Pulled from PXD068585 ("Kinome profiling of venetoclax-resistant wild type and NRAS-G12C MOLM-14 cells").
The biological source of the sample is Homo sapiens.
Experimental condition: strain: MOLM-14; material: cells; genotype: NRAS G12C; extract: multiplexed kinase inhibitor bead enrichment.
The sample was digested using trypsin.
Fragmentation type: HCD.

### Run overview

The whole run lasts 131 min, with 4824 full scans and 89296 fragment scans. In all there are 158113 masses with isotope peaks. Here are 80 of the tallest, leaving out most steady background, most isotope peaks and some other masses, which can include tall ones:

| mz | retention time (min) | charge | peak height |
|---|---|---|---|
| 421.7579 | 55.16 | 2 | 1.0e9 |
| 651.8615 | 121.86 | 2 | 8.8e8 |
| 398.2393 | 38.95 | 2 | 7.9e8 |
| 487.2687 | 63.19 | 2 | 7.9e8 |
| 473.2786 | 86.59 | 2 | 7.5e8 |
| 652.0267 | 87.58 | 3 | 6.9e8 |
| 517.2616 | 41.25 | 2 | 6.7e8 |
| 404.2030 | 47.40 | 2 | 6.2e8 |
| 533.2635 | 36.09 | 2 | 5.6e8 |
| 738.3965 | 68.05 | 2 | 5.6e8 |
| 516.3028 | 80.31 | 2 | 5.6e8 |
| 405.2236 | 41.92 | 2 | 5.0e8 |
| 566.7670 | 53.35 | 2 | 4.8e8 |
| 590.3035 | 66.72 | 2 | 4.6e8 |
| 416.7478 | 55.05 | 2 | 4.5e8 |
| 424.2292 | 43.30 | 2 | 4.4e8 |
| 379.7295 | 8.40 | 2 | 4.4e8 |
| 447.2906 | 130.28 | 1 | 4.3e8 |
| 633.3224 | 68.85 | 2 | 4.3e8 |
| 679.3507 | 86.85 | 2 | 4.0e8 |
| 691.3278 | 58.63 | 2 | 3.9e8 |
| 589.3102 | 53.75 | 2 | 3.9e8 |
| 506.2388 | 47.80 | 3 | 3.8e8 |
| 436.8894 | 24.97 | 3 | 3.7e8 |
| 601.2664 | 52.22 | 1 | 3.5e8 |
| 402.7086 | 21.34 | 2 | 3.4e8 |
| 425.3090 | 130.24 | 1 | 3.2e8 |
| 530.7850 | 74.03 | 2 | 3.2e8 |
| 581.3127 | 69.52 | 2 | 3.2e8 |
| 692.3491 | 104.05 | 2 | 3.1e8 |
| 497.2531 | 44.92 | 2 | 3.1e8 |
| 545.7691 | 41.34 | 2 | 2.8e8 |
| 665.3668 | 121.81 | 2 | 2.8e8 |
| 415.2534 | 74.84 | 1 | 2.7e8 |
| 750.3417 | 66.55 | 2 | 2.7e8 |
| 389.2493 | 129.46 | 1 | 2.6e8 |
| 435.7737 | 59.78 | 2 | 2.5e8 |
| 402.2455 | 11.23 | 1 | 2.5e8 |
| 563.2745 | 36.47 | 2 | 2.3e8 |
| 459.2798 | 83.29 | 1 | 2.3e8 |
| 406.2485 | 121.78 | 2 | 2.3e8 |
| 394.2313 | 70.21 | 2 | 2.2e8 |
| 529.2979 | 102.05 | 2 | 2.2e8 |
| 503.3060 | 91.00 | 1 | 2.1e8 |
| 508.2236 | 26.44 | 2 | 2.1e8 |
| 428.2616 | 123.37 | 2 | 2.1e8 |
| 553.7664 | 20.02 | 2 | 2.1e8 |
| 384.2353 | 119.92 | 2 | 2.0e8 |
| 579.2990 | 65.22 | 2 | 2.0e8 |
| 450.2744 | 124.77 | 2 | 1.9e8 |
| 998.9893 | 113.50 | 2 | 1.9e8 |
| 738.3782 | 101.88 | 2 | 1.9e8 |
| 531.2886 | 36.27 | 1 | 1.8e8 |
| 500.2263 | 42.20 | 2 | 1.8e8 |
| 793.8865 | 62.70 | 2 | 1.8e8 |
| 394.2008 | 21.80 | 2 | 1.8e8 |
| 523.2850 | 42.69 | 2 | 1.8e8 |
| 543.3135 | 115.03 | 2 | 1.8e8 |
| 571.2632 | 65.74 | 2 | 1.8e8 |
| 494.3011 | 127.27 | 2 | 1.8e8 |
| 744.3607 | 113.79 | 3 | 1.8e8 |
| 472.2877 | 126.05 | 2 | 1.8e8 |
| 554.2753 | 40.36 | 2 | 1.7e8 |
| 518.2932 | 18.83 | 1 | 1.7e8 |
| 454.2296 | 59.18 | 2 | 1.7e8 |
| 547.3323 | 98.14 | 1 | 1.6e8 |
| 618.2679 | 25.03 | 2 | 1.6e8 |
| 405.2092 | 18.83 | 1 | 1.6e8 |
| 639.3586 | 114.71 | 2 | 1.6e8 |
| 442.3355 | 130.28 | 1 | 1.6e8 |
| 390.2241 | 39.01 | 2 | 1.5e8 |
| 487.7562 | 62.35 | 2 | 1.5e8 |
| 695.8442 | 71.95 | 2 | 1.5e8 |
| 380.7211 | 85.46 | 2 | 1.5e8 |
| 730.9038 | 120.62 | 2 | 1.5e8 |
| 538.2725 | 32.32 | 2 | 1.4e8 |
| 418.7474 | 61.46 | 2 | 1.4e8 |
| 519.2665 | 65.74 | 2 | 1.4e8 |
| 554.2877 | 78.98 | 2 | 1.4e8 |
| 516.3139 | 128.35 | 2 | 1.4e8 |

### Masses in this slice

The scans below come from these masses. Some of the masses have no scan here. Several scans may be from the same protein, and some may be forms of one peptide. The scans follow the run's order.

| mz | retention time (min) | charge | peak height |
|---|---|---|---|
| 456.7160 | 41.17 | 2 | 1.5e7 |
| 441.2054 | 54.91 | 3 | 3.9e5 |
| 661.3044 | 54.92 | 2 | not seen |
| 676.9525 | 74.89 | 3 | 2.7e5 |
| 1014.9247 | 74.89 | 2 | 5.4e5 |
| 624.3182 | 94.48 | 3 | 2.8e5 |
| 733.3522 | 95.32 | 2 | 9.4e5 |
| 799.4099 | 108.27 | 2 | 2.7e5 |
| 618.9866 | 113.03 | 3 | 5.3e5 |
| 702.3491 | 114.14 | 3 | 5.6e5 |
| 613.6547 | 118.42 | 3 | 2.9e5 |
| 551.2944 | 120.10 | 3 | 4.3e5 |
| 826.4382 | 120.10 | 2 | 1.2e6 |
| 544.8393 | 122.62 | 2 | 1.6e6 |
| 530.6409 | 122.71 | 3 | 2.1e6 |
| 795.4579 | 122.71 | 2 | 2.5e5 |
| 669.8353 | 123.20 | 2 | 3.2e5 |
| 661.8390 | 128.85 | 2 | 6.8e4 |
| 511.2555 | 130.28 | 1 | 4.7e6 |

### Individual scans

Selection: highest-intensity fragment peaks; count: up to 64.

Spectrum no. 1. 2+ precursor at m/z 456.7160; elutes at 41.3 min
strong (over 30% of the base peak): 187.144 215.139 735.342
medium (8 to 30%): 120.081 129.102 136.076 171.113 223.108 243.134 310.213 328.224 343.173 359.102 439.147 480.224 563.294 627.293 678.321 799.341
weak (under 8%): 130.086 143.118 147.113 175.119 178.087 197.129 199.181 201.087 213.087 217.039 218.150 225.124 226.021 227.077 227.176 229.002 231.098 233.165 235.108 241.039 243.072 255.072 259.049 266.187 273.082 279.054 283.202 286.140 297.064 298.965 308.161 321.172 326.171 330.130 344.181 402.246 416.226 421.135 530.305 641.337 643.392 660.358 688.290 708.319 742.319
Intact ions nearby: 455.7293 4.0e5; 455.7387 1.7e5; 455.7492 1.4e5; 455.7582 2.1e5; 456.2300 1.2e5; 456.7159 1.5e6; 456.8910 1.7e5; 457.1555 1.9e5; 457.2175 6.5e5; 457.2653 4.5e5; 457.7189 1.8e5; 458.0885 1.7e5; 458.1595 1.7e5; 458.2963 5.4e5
Annotation: 175.119 is y1; 480.224 is y4; 627.293 is y5; 742.319 is y6; 799.341 is y7; 171.113 is b2; 286.140 is b3; 416.226 is y4-CH4SO; 563.294 is y5-CH4SO; 678.321 is y6-CH4SO; 735.342 is y7-CH4SO; 143.118 is a2; 120.081 is imm. F
Putative peptide: IGDFGM[+15.9949]TR (prob. 90%)
Protein: Insulin receptor (INSR, P06213) (or a close relative)

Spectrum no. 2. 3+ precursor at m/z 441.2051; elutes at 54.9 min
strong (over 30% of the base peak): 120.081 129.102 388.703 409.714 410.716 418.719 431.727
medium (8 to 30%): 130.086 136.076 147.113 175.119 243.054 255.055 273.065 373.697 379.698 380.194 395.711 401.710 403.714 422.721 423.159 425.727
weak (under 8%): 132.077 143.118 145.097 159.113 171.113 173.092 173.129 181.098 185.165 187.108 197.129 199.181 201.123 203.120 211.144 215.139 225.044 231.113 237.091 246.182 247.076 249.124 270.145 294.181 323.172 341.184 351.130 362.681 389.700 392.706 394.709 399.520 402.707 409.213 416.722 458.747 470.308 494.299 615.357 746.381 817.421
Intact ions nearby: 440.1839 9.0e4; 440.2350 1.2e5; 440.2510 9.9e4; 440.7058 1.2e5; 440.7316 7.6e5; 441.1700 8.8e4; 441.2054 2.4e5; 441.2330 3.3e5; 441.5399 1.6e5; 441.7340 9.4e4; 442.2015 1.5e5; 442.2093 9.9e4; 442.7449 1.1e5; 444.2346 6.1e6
Annotation: 147.113 is y1; 246.182 is y2; 494.299 is y4; 746.381 is y6; 373.697 is y6++; 817.421 is y7; 409.213 is y7++; 458.747 is y8++; 129.102 is y1-H2O; 130.086 is y1-NH3; 120.081 is imm. F
Putative peptide: NC[+57.0215]MVAHDFTVK (prob. 90%)
Protein: Insulin receptor (INSR, P06213)

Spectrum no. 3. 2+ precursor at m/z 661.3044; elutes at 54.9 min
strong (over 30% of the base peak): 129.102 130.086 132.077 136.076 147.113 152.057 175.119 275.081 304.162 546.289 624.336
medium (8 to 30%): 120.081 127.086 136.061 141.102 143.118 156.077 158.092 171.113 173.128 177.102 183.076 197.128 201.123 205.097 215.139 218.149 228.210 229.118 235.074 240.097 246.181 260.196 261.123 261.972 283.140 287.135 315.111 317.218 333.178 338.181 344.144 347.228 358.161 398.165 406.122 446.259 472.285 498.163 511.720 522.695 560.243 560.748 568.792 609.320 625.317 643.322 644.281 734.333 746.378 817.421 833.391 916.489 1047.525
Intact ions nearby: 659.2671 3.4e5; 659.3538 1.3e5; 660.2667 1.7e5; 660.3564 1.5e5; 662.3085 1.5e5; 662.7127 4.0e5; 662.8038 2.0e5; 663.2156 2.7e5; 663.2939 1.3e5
Same neutral mass as scan 2, at another charge and at about the same time. The peaks in common include scan 2's y1, y2, y6 and y7.
Annotation: 147.113 is y1; 246.181 is y2; 347.228 is y3; 609.320 is y5; 746.378 is y6; 817.421 is y7; 916.489 is y8; 1047.525 is y9; 275.081 is b2; 406.122 is b3; 129.102 is y1-H2O; 130.086 is y1-NH3; 120.081 is imm. F
Putative peptide: NC[+57.0215]MVAHDFTVK (prob. 99%)
Protein: Insulin receptor (INSR, P06213)

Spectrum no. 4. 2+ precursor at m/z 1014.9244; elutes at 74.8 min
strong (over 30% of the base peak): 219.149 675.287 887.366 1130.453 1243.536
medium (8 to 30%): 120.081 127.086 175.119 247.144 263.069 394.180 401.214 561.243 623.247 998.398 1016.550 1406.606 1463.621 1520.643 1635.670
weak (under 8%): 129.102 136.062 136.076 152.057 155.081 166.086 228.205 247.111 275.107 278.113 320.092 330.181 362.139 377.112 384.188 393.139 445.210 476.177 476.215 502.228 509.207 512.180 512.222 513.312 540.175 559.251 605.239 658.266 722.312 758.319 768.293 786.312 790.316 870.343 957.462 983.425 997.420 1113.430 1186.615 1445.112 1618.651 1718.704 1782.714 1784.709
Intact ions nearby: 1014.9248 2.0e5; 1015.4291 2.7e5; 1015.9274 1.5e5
Annotation: 175.119 is y1; 401.214 is y3; 561.243 is y4; 675.287 is y5; 790.316 is y6; 887.366 is y7; 1130.453 is y9; 1243.536 is y10; 1406.606 is y11; 1463.621 is y12; 1520.643 is y13; 1635.670 is y14; 1782.714 is y15; 247.144 is b2; 394.180 is b3; 509.207 is b4; 623.247 is b6; 786.312 is b7; 384.188 is y3-NH3; 658.266 is y5-NH3; 870.343 is y7-NH3; 997.420 is y8-H2O; 998.398 is y8-NH3; 1113.430 is y9-NH3; 1618.651 is y14-NH3; 1718.704 is y15-CH4SO; 330.181 is b3-CH4SO; 445.210 is b4-CH4SO; 502.228 is b5-CH4SO; 559.251 is b6-CH4SO; 605.239 is b6-H2O; 722.312 is b7-CH4SO; 219.149 is a2; 758.319 is a7; 247.111 is VM[+15.9949] internal; 263.069 is M[+15.9949]D internal; 278.113 is GGY internal; 320.092 is M[+15.9949]DG internal; 362.139 is VM[+15.9949]D internal; 377.112 is M[+15.9949]DGG internal; 393.139 is DGGY internal; 120.081 is imm. F; 136.076 is imm. Y
Putative peptide: FVM[+15.9949]DGGYLDQPDNC[+57.0215]PER (prob. 99%)
Protein: Insulin receptor (INSR, P06213)

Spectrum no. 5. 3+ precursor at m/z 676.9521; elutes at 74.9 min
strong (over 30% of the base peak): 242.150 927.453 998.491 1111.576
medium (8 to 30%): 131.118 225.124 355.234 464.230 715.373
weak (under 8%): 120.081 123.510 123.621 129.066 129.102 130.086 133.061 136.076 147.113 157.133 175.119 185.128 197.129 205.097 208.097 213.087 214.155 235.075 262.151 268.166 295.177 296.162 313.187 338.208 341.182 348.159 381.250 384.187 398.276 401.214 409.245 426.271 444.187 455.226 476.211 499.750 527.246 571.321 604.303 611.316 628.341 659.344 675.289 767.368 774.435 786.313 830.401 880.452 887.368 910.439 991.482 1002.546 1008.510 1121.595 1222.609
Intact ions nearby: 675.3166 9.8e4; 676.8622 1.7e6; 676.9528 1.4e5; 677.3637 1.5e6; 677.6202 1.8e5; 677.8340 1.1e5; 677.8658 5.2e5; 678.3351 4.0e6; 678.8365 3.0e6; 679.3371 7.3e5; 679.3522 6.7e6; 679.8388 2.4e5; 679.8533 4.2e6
The same neutral mass as scan 4, in a different charge state and at about the same time. Recurring here: that scan's b7, y1, y3, y5 and y7.
Annotation: 175.119 is y1; 401.214 is y3; 675.289 is y5; 887.368 is y7; 444.187 is y7++; 786.313 is b7; 384.187 is y3-NH3; 120.081 is imm. F; 136.076 is imm. Y
Putative peptide: FVM[+15.9949]DGGYLDQPDNC[+57.0215]PER (prob. 90%)
Protein: Insulin receptor (INSR, P06213)
Likely co-fragmented peptide: IQIAPDSGGLPER, 2+, precursor 676.86. Ions: 242.150 is b2; 355.234 is b3; 426.271 is b4; 571.321 is y5; 628.341 is y6; 715.373 is y7; 830.401 is y8; 927.453 is y9; 998.491 is y10; 1111.576 is y11

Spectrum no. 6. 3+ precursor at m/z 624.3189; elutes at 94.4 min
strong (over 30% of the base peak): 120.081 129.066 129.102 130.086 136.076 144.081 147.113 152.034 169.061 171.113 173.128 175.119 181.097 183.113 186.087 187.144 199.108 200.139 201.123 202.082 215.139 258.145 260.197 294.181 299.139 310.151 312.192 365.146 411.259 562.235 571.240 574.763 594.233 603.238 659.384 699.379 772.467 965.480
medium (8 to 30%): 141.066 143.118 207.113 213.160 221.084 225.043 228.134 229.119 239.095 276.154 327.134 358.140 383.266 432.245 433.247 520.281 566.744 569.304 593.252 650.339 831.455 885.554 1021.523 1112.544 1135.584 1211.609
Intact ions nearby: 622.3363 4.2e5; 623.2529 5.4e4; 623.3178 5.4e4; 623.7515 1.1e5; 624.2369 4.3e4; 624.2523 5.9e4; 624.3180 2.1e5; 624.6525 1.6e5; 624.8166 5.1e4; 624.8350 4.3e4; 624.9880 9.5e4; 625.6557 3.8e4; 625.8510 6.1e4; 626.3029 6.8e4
Annotation: 147.113 is y1; 260.197 is y2; 432.245 is y4; 569.304 is y5; 186.087 is b2; 129.102 is y1-H2O; 130.086 is y1-NH3; 1112.544 is y10-CH4SO; 1211.609 is y11-CH4SO; 169.061 is b2-NH3
Putative peptide: GQPTLVVM[+15.9949]ELM[+15.9949]AHGDLK (prob. 90%)
Protein: Insulin receptor (INSR, P06213)

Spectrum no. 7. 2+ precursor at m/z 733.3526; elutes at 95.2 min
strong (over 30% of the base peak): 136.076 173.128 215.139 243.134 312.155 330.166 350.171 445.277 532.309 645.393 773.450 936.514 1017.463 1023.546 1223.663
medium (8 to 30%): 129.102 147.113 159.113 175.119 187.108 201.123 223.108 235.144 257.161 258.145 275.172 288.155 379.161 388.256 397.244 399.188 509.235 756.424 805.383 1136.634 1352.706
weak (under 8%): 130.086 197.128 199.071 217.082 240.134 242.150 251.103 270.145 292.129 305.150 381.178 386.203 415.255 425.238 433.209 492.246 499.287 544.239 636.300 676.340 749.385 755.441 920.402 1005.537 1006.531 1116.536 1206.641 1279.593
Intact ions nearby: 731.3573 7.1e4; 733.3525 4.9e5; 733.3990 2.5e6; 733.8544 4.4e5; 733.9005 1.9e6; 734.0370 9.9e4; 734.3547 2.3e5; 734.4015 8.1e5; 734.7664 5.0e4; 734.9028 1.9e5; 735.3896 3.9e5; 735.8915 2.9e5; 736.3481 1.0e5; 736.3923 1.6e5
Annotation: 175.119 is y1; 676.340 is y5; 805.383 is y6; 920.402 is y7; 1017.463 is y8; 509.235 is y8++; 1116.536 is y9; 1279.593 is y10; 187.108 is b2; 350.171 is b3; 159.113 is a2; 312.155 is VPD internal; 544.239 is EWEV internal; 136.076 is imm. Y
Putative peptide: SVYVPDEWEVSR (prob. 99%)
Protein: Insulin receptor (INSR, P06213)

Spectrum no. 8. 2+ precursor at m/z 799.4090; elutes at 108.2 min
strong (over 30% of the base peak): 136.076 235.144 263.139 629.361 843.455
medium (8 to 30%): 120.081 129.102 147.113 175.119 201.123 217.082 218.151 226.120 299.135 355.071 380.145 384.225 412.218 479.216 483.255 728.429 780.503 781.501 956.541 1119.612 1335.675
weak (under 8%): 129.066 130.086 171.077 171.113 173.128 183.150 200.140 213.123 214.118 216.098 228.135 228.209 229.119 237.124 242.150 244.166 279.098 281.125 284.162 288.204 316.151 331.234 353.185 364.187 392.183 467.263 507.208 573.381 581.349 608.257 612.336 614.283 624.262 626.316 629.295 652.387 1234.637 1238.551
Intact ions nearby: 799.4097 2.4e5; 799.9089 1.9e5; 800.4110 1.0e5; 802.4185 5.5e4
Annotation: 147.113 is y1; 218.151 is y2; 331.234 is y3; 629.361 is y6; 728.429 is y7; 843.455 is y8; 956.541 is y9; 1119.612 is y10; 1234.637 is y11; 1335.675 is y12; 263.139 is b2; 364.187 is b3; 479.216 is b4; 129.102 is y1-H2O; 130.086 is y1-NH3; 200.140 is y2-H2O; 201.123 is y2-NH3; 612.336 is y6-NH3; 624.262 is b5-H2O; 235.144 is a2; 217.082 is TD internal; 228.135 is NI internal; 229.119 is LD internal; 279.098 is DY internal; 281.125 is PSN-H2O internal; 284.162 is VPS internal; 299.135 is PSN internal; 316.151 is VTD internal; 380.145 is TDY internal; 392.183 is DYL internal; 412.218 is PSNI internal; 483.255 is PSNIA internal; 507.208 is DYLD internal; 136.076 is imm. Y
Putative peptide: YVTDYLDVPSNIAK (prob. 99%)
Protein: Insulin receptor (INSR, P06213)

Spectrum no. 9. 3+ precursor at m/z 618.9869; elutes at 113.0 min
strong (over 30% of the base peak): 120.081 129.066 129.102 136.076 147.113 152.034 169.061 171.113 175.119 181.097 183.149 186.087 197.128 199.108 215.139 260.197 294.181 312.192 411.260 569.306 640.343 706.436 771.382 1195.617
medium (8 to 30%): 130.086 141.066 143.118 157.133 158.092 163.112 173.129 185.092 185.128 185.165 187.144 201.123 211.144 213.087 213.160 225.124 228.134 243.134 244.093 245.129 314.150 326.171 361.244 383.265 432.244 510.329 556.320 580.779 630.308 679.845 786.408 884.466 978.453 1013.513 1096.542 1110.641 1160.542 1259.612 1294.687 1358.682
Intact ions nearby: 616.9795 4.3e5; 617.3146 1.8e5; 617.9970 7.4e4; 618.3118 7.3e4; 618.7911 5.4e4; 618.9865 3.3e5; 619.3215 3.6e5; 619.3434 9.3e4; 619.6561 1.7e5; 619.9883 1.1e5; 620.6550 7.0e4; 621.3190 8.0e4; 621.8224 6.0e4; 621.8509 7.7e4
Against scan 6, the neutral mass is about 16.00 Da lighter. The peaks in common include scan 6's b2, y1, y2, y4 and y5.
Annotation: 147.113 is y1; 260.197 is y2; 432.244 is y4; 569.306 is y5; 640.343 is y6; 771.382 is y7; 884.466 is y8; 1013.513 is y9; 1160.542 is y10; 580.779 is y10++; 1259.612 is y11; 630.308 is y11++; 1358.682 is y12; 679.845 is y12++; 186.087 is b2; 129.102 is y1-H2O; 130.086 is y1-NH3; 1096.542 is y10-CH4SO; 1195.617 is y11-CH4SO; 1294.687 is y12-CH4SO; 169.061 is b2-NH3; 158.092 is a2; 294.181 is PTL-H2O internal; 312.192 is PTL internal; 411.260 is PTLV internal; 510.329 is PTLVV internal
Putative peptide: GQPTLVVM[+15.9949]ELMAHGDLK (prob. 99%)
Protein: Insulin receptor (INSR, P06213)

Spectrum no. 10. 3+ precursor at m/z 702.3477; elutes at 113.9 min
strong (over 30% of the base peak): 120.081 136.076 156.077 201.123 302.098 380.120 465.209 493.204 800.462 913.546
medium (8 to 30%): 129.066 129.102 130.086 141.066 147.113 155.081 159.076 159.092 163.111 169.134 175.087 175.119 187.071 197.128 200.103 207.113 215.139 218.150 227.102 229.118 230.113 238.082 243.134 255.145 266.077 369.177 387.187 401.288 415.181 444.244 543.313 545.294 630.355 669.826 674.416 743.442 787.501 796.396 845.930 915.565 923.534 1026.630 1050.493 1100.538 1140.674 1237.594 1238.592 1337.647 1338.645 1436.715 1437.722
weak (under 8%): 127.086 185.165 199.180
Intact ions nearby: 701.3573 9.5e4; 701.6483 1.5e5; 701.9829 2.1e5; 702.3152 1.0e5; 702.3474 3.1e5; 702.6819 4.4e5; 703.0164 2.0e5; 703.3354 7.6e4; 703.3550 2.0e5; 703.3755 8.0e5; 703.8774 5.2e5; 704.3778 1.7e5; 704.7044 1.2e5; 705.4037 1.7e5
Annotation: 156.077 is y1; 255.145 is y2; 1100.538 is y9; 1237.594 is y10; 1338.645 is y11; 669.826 is y11++; 1437.722 is y12; 796.396 is y14++; 845.930 is y15++; 187.071 is b2; 302.098 is b3; 415.181 is b4; 159.076 is a2; 387.187 is a4; 120.081 is imm. F; 1238.592 is y10 isotope
Putative peptide: ADDIVGPVTHEIFENNVVH (prob. 99%)
Protein: Insulin receptor (INSR, P06213)

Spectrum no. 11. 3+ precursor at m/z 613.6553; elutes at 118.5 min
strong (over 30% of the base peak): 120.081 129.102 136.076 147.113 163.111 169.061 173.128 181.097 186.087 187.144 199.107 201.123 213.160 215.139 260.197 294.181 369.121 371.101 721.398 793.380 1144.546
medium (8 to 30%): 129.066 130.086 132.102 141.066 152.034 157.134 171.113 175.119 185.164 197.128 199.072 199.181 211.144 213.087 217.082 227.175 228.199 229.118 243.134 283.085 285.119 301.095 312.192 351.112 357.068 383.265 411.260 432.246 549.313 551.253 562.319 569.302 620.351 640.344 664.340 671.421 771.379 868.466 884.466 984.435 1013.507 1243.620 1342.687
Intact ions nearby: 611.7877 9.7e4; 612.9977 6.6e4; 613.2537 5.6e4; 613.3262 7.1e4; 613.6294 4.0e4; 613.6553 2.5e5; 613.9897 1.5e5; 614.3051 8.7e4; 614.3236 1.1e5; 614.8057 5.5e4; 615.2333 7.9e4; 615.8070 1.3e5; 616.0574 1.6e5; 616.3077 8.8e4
Compared with scan 9, the neutral mass is about 15.99 Da lighter. Recurring here: scan 9's y1, y2, y4, y5, y6, y7, y8 and y9. Shifted by that mass: scan 9's y10 to 1144.546, y11 to 1243.620, y12 to 1342.687.
Annotation: 147.113 is y1; 260.197 is y2; 432.246 is y4; 569.302 is y5; 640.344 is y6; 771.379 is y7; 884.466 is y8; 1013.507 is y9; 1144.546 is y10; 1243.620 is y11; 1342.687 is y12; 186.087 is b2; 129.102 is y1-H2O; 130.086 is y1-NH3; 169.061 is b2-NH3; 294.181 is PTL-H2O internal; 312.192 is PTL internal; 411.260 is PTLV internal
Putative peptide: GQPTLVVMELMAHGDLK (prob. 99%)
Protein: Insulin receptor (INSR, P06213)

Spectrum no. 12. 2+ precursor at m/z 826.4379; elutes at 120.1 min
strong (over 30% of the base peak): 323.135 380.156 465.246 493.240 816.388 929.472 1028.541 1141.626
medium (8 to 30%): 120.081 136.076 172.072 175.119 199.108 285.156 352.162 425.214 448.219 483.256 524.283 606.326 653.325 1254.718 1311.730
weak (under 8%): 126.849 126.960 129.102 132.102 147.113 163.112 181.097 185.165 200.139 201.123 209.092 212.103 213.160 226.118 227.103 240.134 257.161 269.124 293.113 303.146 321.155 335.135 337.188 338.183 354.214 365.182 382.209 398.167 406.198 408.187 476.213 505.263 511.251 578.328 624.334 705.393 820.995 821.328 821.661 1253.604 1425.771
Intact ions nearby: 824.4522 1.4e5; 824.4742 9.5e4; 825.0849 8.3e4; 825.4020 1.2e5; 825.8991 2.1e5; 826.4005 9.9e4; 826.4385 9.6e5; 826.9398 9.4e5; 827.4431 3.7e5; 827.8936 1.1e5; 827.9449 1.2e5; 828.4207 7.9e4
Annotation: 175.119 is y1; 338.183 is y2; 425.214 is y3; 524.283 is y4; 653.325 is y5; 816.388 is y6; 929.472 is y7; 1028.541 is y8; 1141.626 is y9; 1254.718 is y10; 1311.730 is y11; 1425.771 is y12; 227.103 is b2; 398.167 is b4; 511.251 is b5; 624.334 is b6; 321.155 is y2-NH3; 408.187 is y3-NH3; 209.092 is b2-H2O; 323.135 is b3-H2O; 380.156 is b4-H2O; 493.240 is b5-H2O; 606.326 is b6-H2O; 705.393 is b7-H2O; 199.108 is a2; 483.256 is a5; 172.072 is NG internal; 185.165 is IV-CO internal; 212.103 is PN internal; 213.160 is IV internal; 269.124 is PNG internal; 285.156 is NGL internal; 293.113 is YE internal; 382.209 is PNGL internal; 406.198 is LYE internal; 505.263 is VLYE internal; 136.076 is imm. Y
Putative peptide: EPNGLIVLYEVSYR (prob. 99%)
Protein: Insulin receptor (INSR, P06213)

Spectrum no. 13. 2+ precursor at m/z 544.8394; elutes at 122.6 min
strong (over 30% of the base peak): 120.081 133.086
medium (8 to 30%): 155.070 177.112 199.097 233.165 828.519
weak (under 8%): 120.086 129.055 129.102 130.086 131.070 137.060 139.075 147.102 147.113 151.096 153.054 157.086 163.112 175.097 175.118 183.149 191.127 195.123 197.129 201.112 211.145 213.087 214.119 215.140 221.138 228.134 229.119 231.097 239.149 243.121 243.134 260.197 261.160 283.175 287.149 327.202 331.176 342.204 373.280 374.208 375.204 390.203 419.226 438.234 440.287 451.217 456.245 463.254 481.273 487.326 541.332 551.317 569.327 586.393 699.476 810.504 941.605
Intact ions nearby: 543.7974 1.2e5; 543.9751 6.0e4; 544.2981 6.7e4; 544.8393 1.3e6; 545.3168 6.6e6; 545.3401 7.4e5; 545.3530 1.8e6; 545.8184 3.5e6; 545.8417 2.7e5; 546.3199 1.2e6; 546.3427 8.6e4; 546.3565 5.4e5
Annotation: 147.113 is y1; 260.197 is y2; 373.280 is y3; 487.326 is y4; 586.393 is y5; 699.476 is y6; 828.519 is y7; 941.605 is y8; 261.160 is b2; 390.203 is b3; 129.102 is y1-H2O; 130.086 is y1-NH3; 810.504 is y7-H2O; 233.165 is a2; 327.202 is IVN internal; 342.204 is EIV internal; 440.287 is IVNL internal; 456.245 is EIVN internal; 120.081 is imm. F
Putative peptide: FLEIVNLLK (prob. 99%)
Protein: Insulin receptor (INSR, P06213)

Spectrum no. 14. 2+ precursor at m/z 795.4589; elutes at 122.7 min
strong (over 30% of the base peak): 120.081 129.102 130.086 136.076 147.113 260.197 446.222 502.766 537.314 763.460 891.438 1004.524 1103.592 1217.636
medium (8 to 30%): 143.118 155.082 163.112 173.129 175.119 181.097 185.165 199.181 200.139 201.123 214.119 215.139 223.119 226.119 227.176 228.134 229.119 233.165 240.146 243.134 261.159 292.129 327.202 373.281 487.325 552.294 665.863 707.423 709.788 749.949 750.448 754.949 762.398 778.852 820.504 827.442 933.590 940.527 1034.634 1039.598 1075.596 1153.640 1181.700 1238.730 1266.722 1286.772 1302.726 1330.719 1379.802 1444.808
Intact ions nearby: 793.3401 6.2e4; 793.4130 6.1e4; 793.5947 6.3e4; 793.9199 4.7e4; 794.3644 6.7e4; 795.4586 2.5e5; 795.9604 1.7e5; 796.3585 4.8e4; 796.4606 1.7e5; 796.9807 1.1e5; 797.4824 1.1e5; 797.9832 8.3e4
Against scan 13, this peptide measures about 501.24 Da heavier. Shared peaks include scan 13's y1, y2, y3 and y4. Shifted by that mass: scan 13's b2 to 762.398 (b6 here), b3 to 891.438 (b7 here).
Annotation: 147.113 is y1; 260.197 is y2; 373.281 is y3; 487.325 is y4; 1286.772 is y11; 762.398 is b6; 891.438 is b7; 446.222 is b7++; 1004.524 is b8; 502.766 is b8++; 1103.592 is b9; 552.294 is b9++; 1217.636 is b10; 1330.719 is b11; 665.863 is b11++; 129.102 is y1-H2O; 130.086 is y1-NH3; 240.146 is b2-CH4SO; 827.442 is b7-CH4SO; 940.527 is b8-CH4SO; 1039.598 is b9-CH4SO; 1153.640 is b10-CH4SO; 1266.722 is b11-CH4SO; 1379.802 is b12-CH4SO; 1075.596 is a9; 1302.726 is a11; 763.460 is prec-CH4SO++; 199.181 is LL-CO internal; 200.139 is NL-CO internal; 214.119 is VN internal; 215.139 is LE-CO internal; 227.176 is LL internal; 228.134 is NL internal; 233.165 is FL-CO internal; 243.134 is LE internal; 261.159 is FL internal; 327.202 is IVN internal; 120.081 is imm. F
Putative peptide: M[+15.9949]RPTFLEIVNLLK (prob. 99%)
Protein: Insulin receptor (INSR, P06213)

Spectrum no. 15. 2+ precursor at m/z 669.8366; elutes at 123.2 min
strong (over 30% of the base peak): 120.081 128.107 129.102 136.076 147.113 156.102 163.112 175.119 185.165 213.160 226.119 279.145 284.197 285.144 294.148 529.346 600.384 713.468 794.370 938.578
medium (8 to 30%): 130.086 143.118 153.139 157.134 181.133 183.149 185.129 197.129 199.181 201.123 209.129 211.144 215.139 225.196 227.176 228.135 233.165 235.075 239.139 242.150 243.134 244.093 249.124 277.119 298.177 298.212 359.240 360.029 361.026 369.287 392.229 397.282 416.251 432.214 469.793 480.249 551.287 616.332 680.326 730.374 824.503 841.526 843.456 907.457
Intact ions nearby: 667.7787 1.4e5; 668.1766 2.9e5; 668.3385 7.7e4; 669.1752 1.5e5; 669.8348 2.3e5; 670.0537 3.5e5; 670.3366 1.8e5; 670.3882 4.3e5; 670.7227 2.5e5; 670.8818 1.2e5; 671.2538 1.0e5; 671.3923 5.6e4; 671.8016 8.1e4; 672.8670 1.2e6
Annotation: 147.113 is y1; 294.148 is y2; 480.249 is y4; 551.287 is y5; 680.326 is y6; 794.370 is y7; 907.457 is y8; 156.102 is b1; 285.144 is b2; 432.214 is b3; 129.102 is y1-H2O; 130.086 is y1-NH3; 277.119 is y2-NH3; 416.251 is y4-CH4SO; 616.332 is y6-CH4SO; 730.374 is y7-CH4SO; 843.456 is y8-CH4SO; 128.107 is a1; 120.081 is imm. F
Putative peptide: [+42.0106]-IEFLNEASVM[+15.9949]K (prob. 90%)
Protein: Insulin receptor (INSR, P06213) (or a close relative)

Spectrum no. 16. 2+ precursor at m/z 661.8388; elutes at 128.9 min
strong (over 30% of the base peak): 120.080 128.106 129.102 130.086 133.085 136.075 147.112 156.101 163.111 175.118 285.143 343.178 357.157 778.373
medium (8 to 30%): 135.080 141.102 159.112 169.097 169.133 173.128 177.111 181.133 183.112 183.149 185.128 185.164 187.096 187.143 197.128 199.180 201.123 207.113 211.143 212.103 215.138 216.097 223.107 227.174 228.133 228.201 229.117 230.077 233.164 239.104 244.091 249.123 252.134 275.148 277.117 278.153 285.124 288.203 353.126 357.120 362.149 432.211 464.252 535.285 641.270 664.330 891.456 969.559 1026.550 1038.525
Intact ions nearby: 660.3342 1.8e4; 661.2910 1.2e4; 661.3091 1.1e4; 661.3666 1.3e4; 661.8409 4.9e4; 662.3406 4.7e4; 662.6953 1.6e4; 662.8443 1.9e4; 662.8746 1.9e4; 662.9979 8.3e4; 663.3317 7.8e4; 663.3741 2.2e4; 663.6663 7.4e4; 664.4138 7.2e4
Relative to scan 15, this peptide measures about 16.00 Da lighter. Recurring here: scan 15's b1, b2, b3 and y1. Moved by the same mass: scan 15's y2 to 278.153, y4 to 464.252, y5 to 535.285, y6 to 664.330, y7 to 778.373.
Annotation: 147.112 is y1; 278.153 is y2; 464.252 is y4; 535.285 is y5; 664.330 is y6; 778.373 is y7; 891.456 is y8; 1038.525 is y9; 156.101 is b1; 285.143 is b2; 432.211 is b3; 129.102 is y1-H2O; 130.086 is y1-NH3; 128.106 is a1; 120.080 is imm. F
Putative peptide: [+42.0106]-IEFLNEASVMK (prob. 90%)
Protein: Insulin receptor (INSR, P06213) (or a close relative)

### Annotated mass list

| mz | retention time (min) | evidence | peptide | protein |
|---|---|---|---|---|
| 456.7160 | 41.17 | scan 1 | IGDFGM[+15.9949]TR | INSR (or a close relative) |
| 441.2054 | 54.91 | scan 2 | NC[+57.0215]MVAHDFTVK | INSR |
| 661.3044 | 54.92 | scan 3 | NC[+57.0215]MVAHDFTVK | INSR |
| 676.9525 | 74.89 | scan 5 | FVM[+15.9949]DGGYLDQPDNC[+57.0215]PER | INSR |
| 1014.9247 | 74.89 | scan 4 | FVM[+15.9949]DGGYLDQPDNC[+57.0215]PER | INSR |
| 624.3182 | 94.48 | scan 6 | GQPTLVVM[+15.9949]ELM[+15.9949]AHGDLK | INSR |
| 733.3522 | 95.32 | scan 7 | SVYVPDEWEVSR | INSR |
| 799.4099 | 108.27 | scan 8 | YVTDYLDVPSNIAK | INSR |
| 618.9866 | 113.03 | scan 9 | GQPTLVVM[+15.9949]ELMAHGDLK | INSR |
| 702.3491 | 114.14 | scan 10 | ADDIVGPVTHEIFENNVVH | INSR |
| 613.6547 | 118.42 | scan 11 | GQPTLVVMELMAHGDLK | INSR |
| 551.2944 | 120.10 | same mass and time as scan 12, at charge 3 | EPNGLIVLYEVSYR | INSR |
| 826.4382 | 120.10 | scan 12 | EPNGLIVLYEVSYR | INSR |
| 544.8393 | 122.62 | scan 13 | FLEIVNLLK | INSR |
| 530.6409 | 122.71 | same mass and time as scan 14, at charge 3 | M[+15.9949]RPTFLEIVNLLK | INSR |
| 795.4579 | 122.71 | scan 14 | M[+15.9949]RPTFLEIVNLLK | INSR |
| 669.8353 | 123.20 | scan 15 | [+42.0106]-IEFLNEASVM[+15.9949]K | INSR (or a close relative) |
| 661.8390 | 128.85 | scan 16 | [+42.0106]-IEFLNEASVMK | INSR (or a close relative) |
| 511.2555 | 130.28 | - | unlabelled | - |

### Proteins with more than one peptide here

- Scans 1, 2, 3, 4, 5, 6, 7, 8, 9, 10, 11, 12, 13, 14, 15 and 16: 11 peptides of Insulin receptor (INSR, P06213). These scans cover residues 850-868, 876-889, 943-956, 1009-1020, 1069-1079, 1096-1112, 1164-1182, 1248-1264 and 1279-1291 of its 1382 residues. 2 of the peptides could also come from a close relative.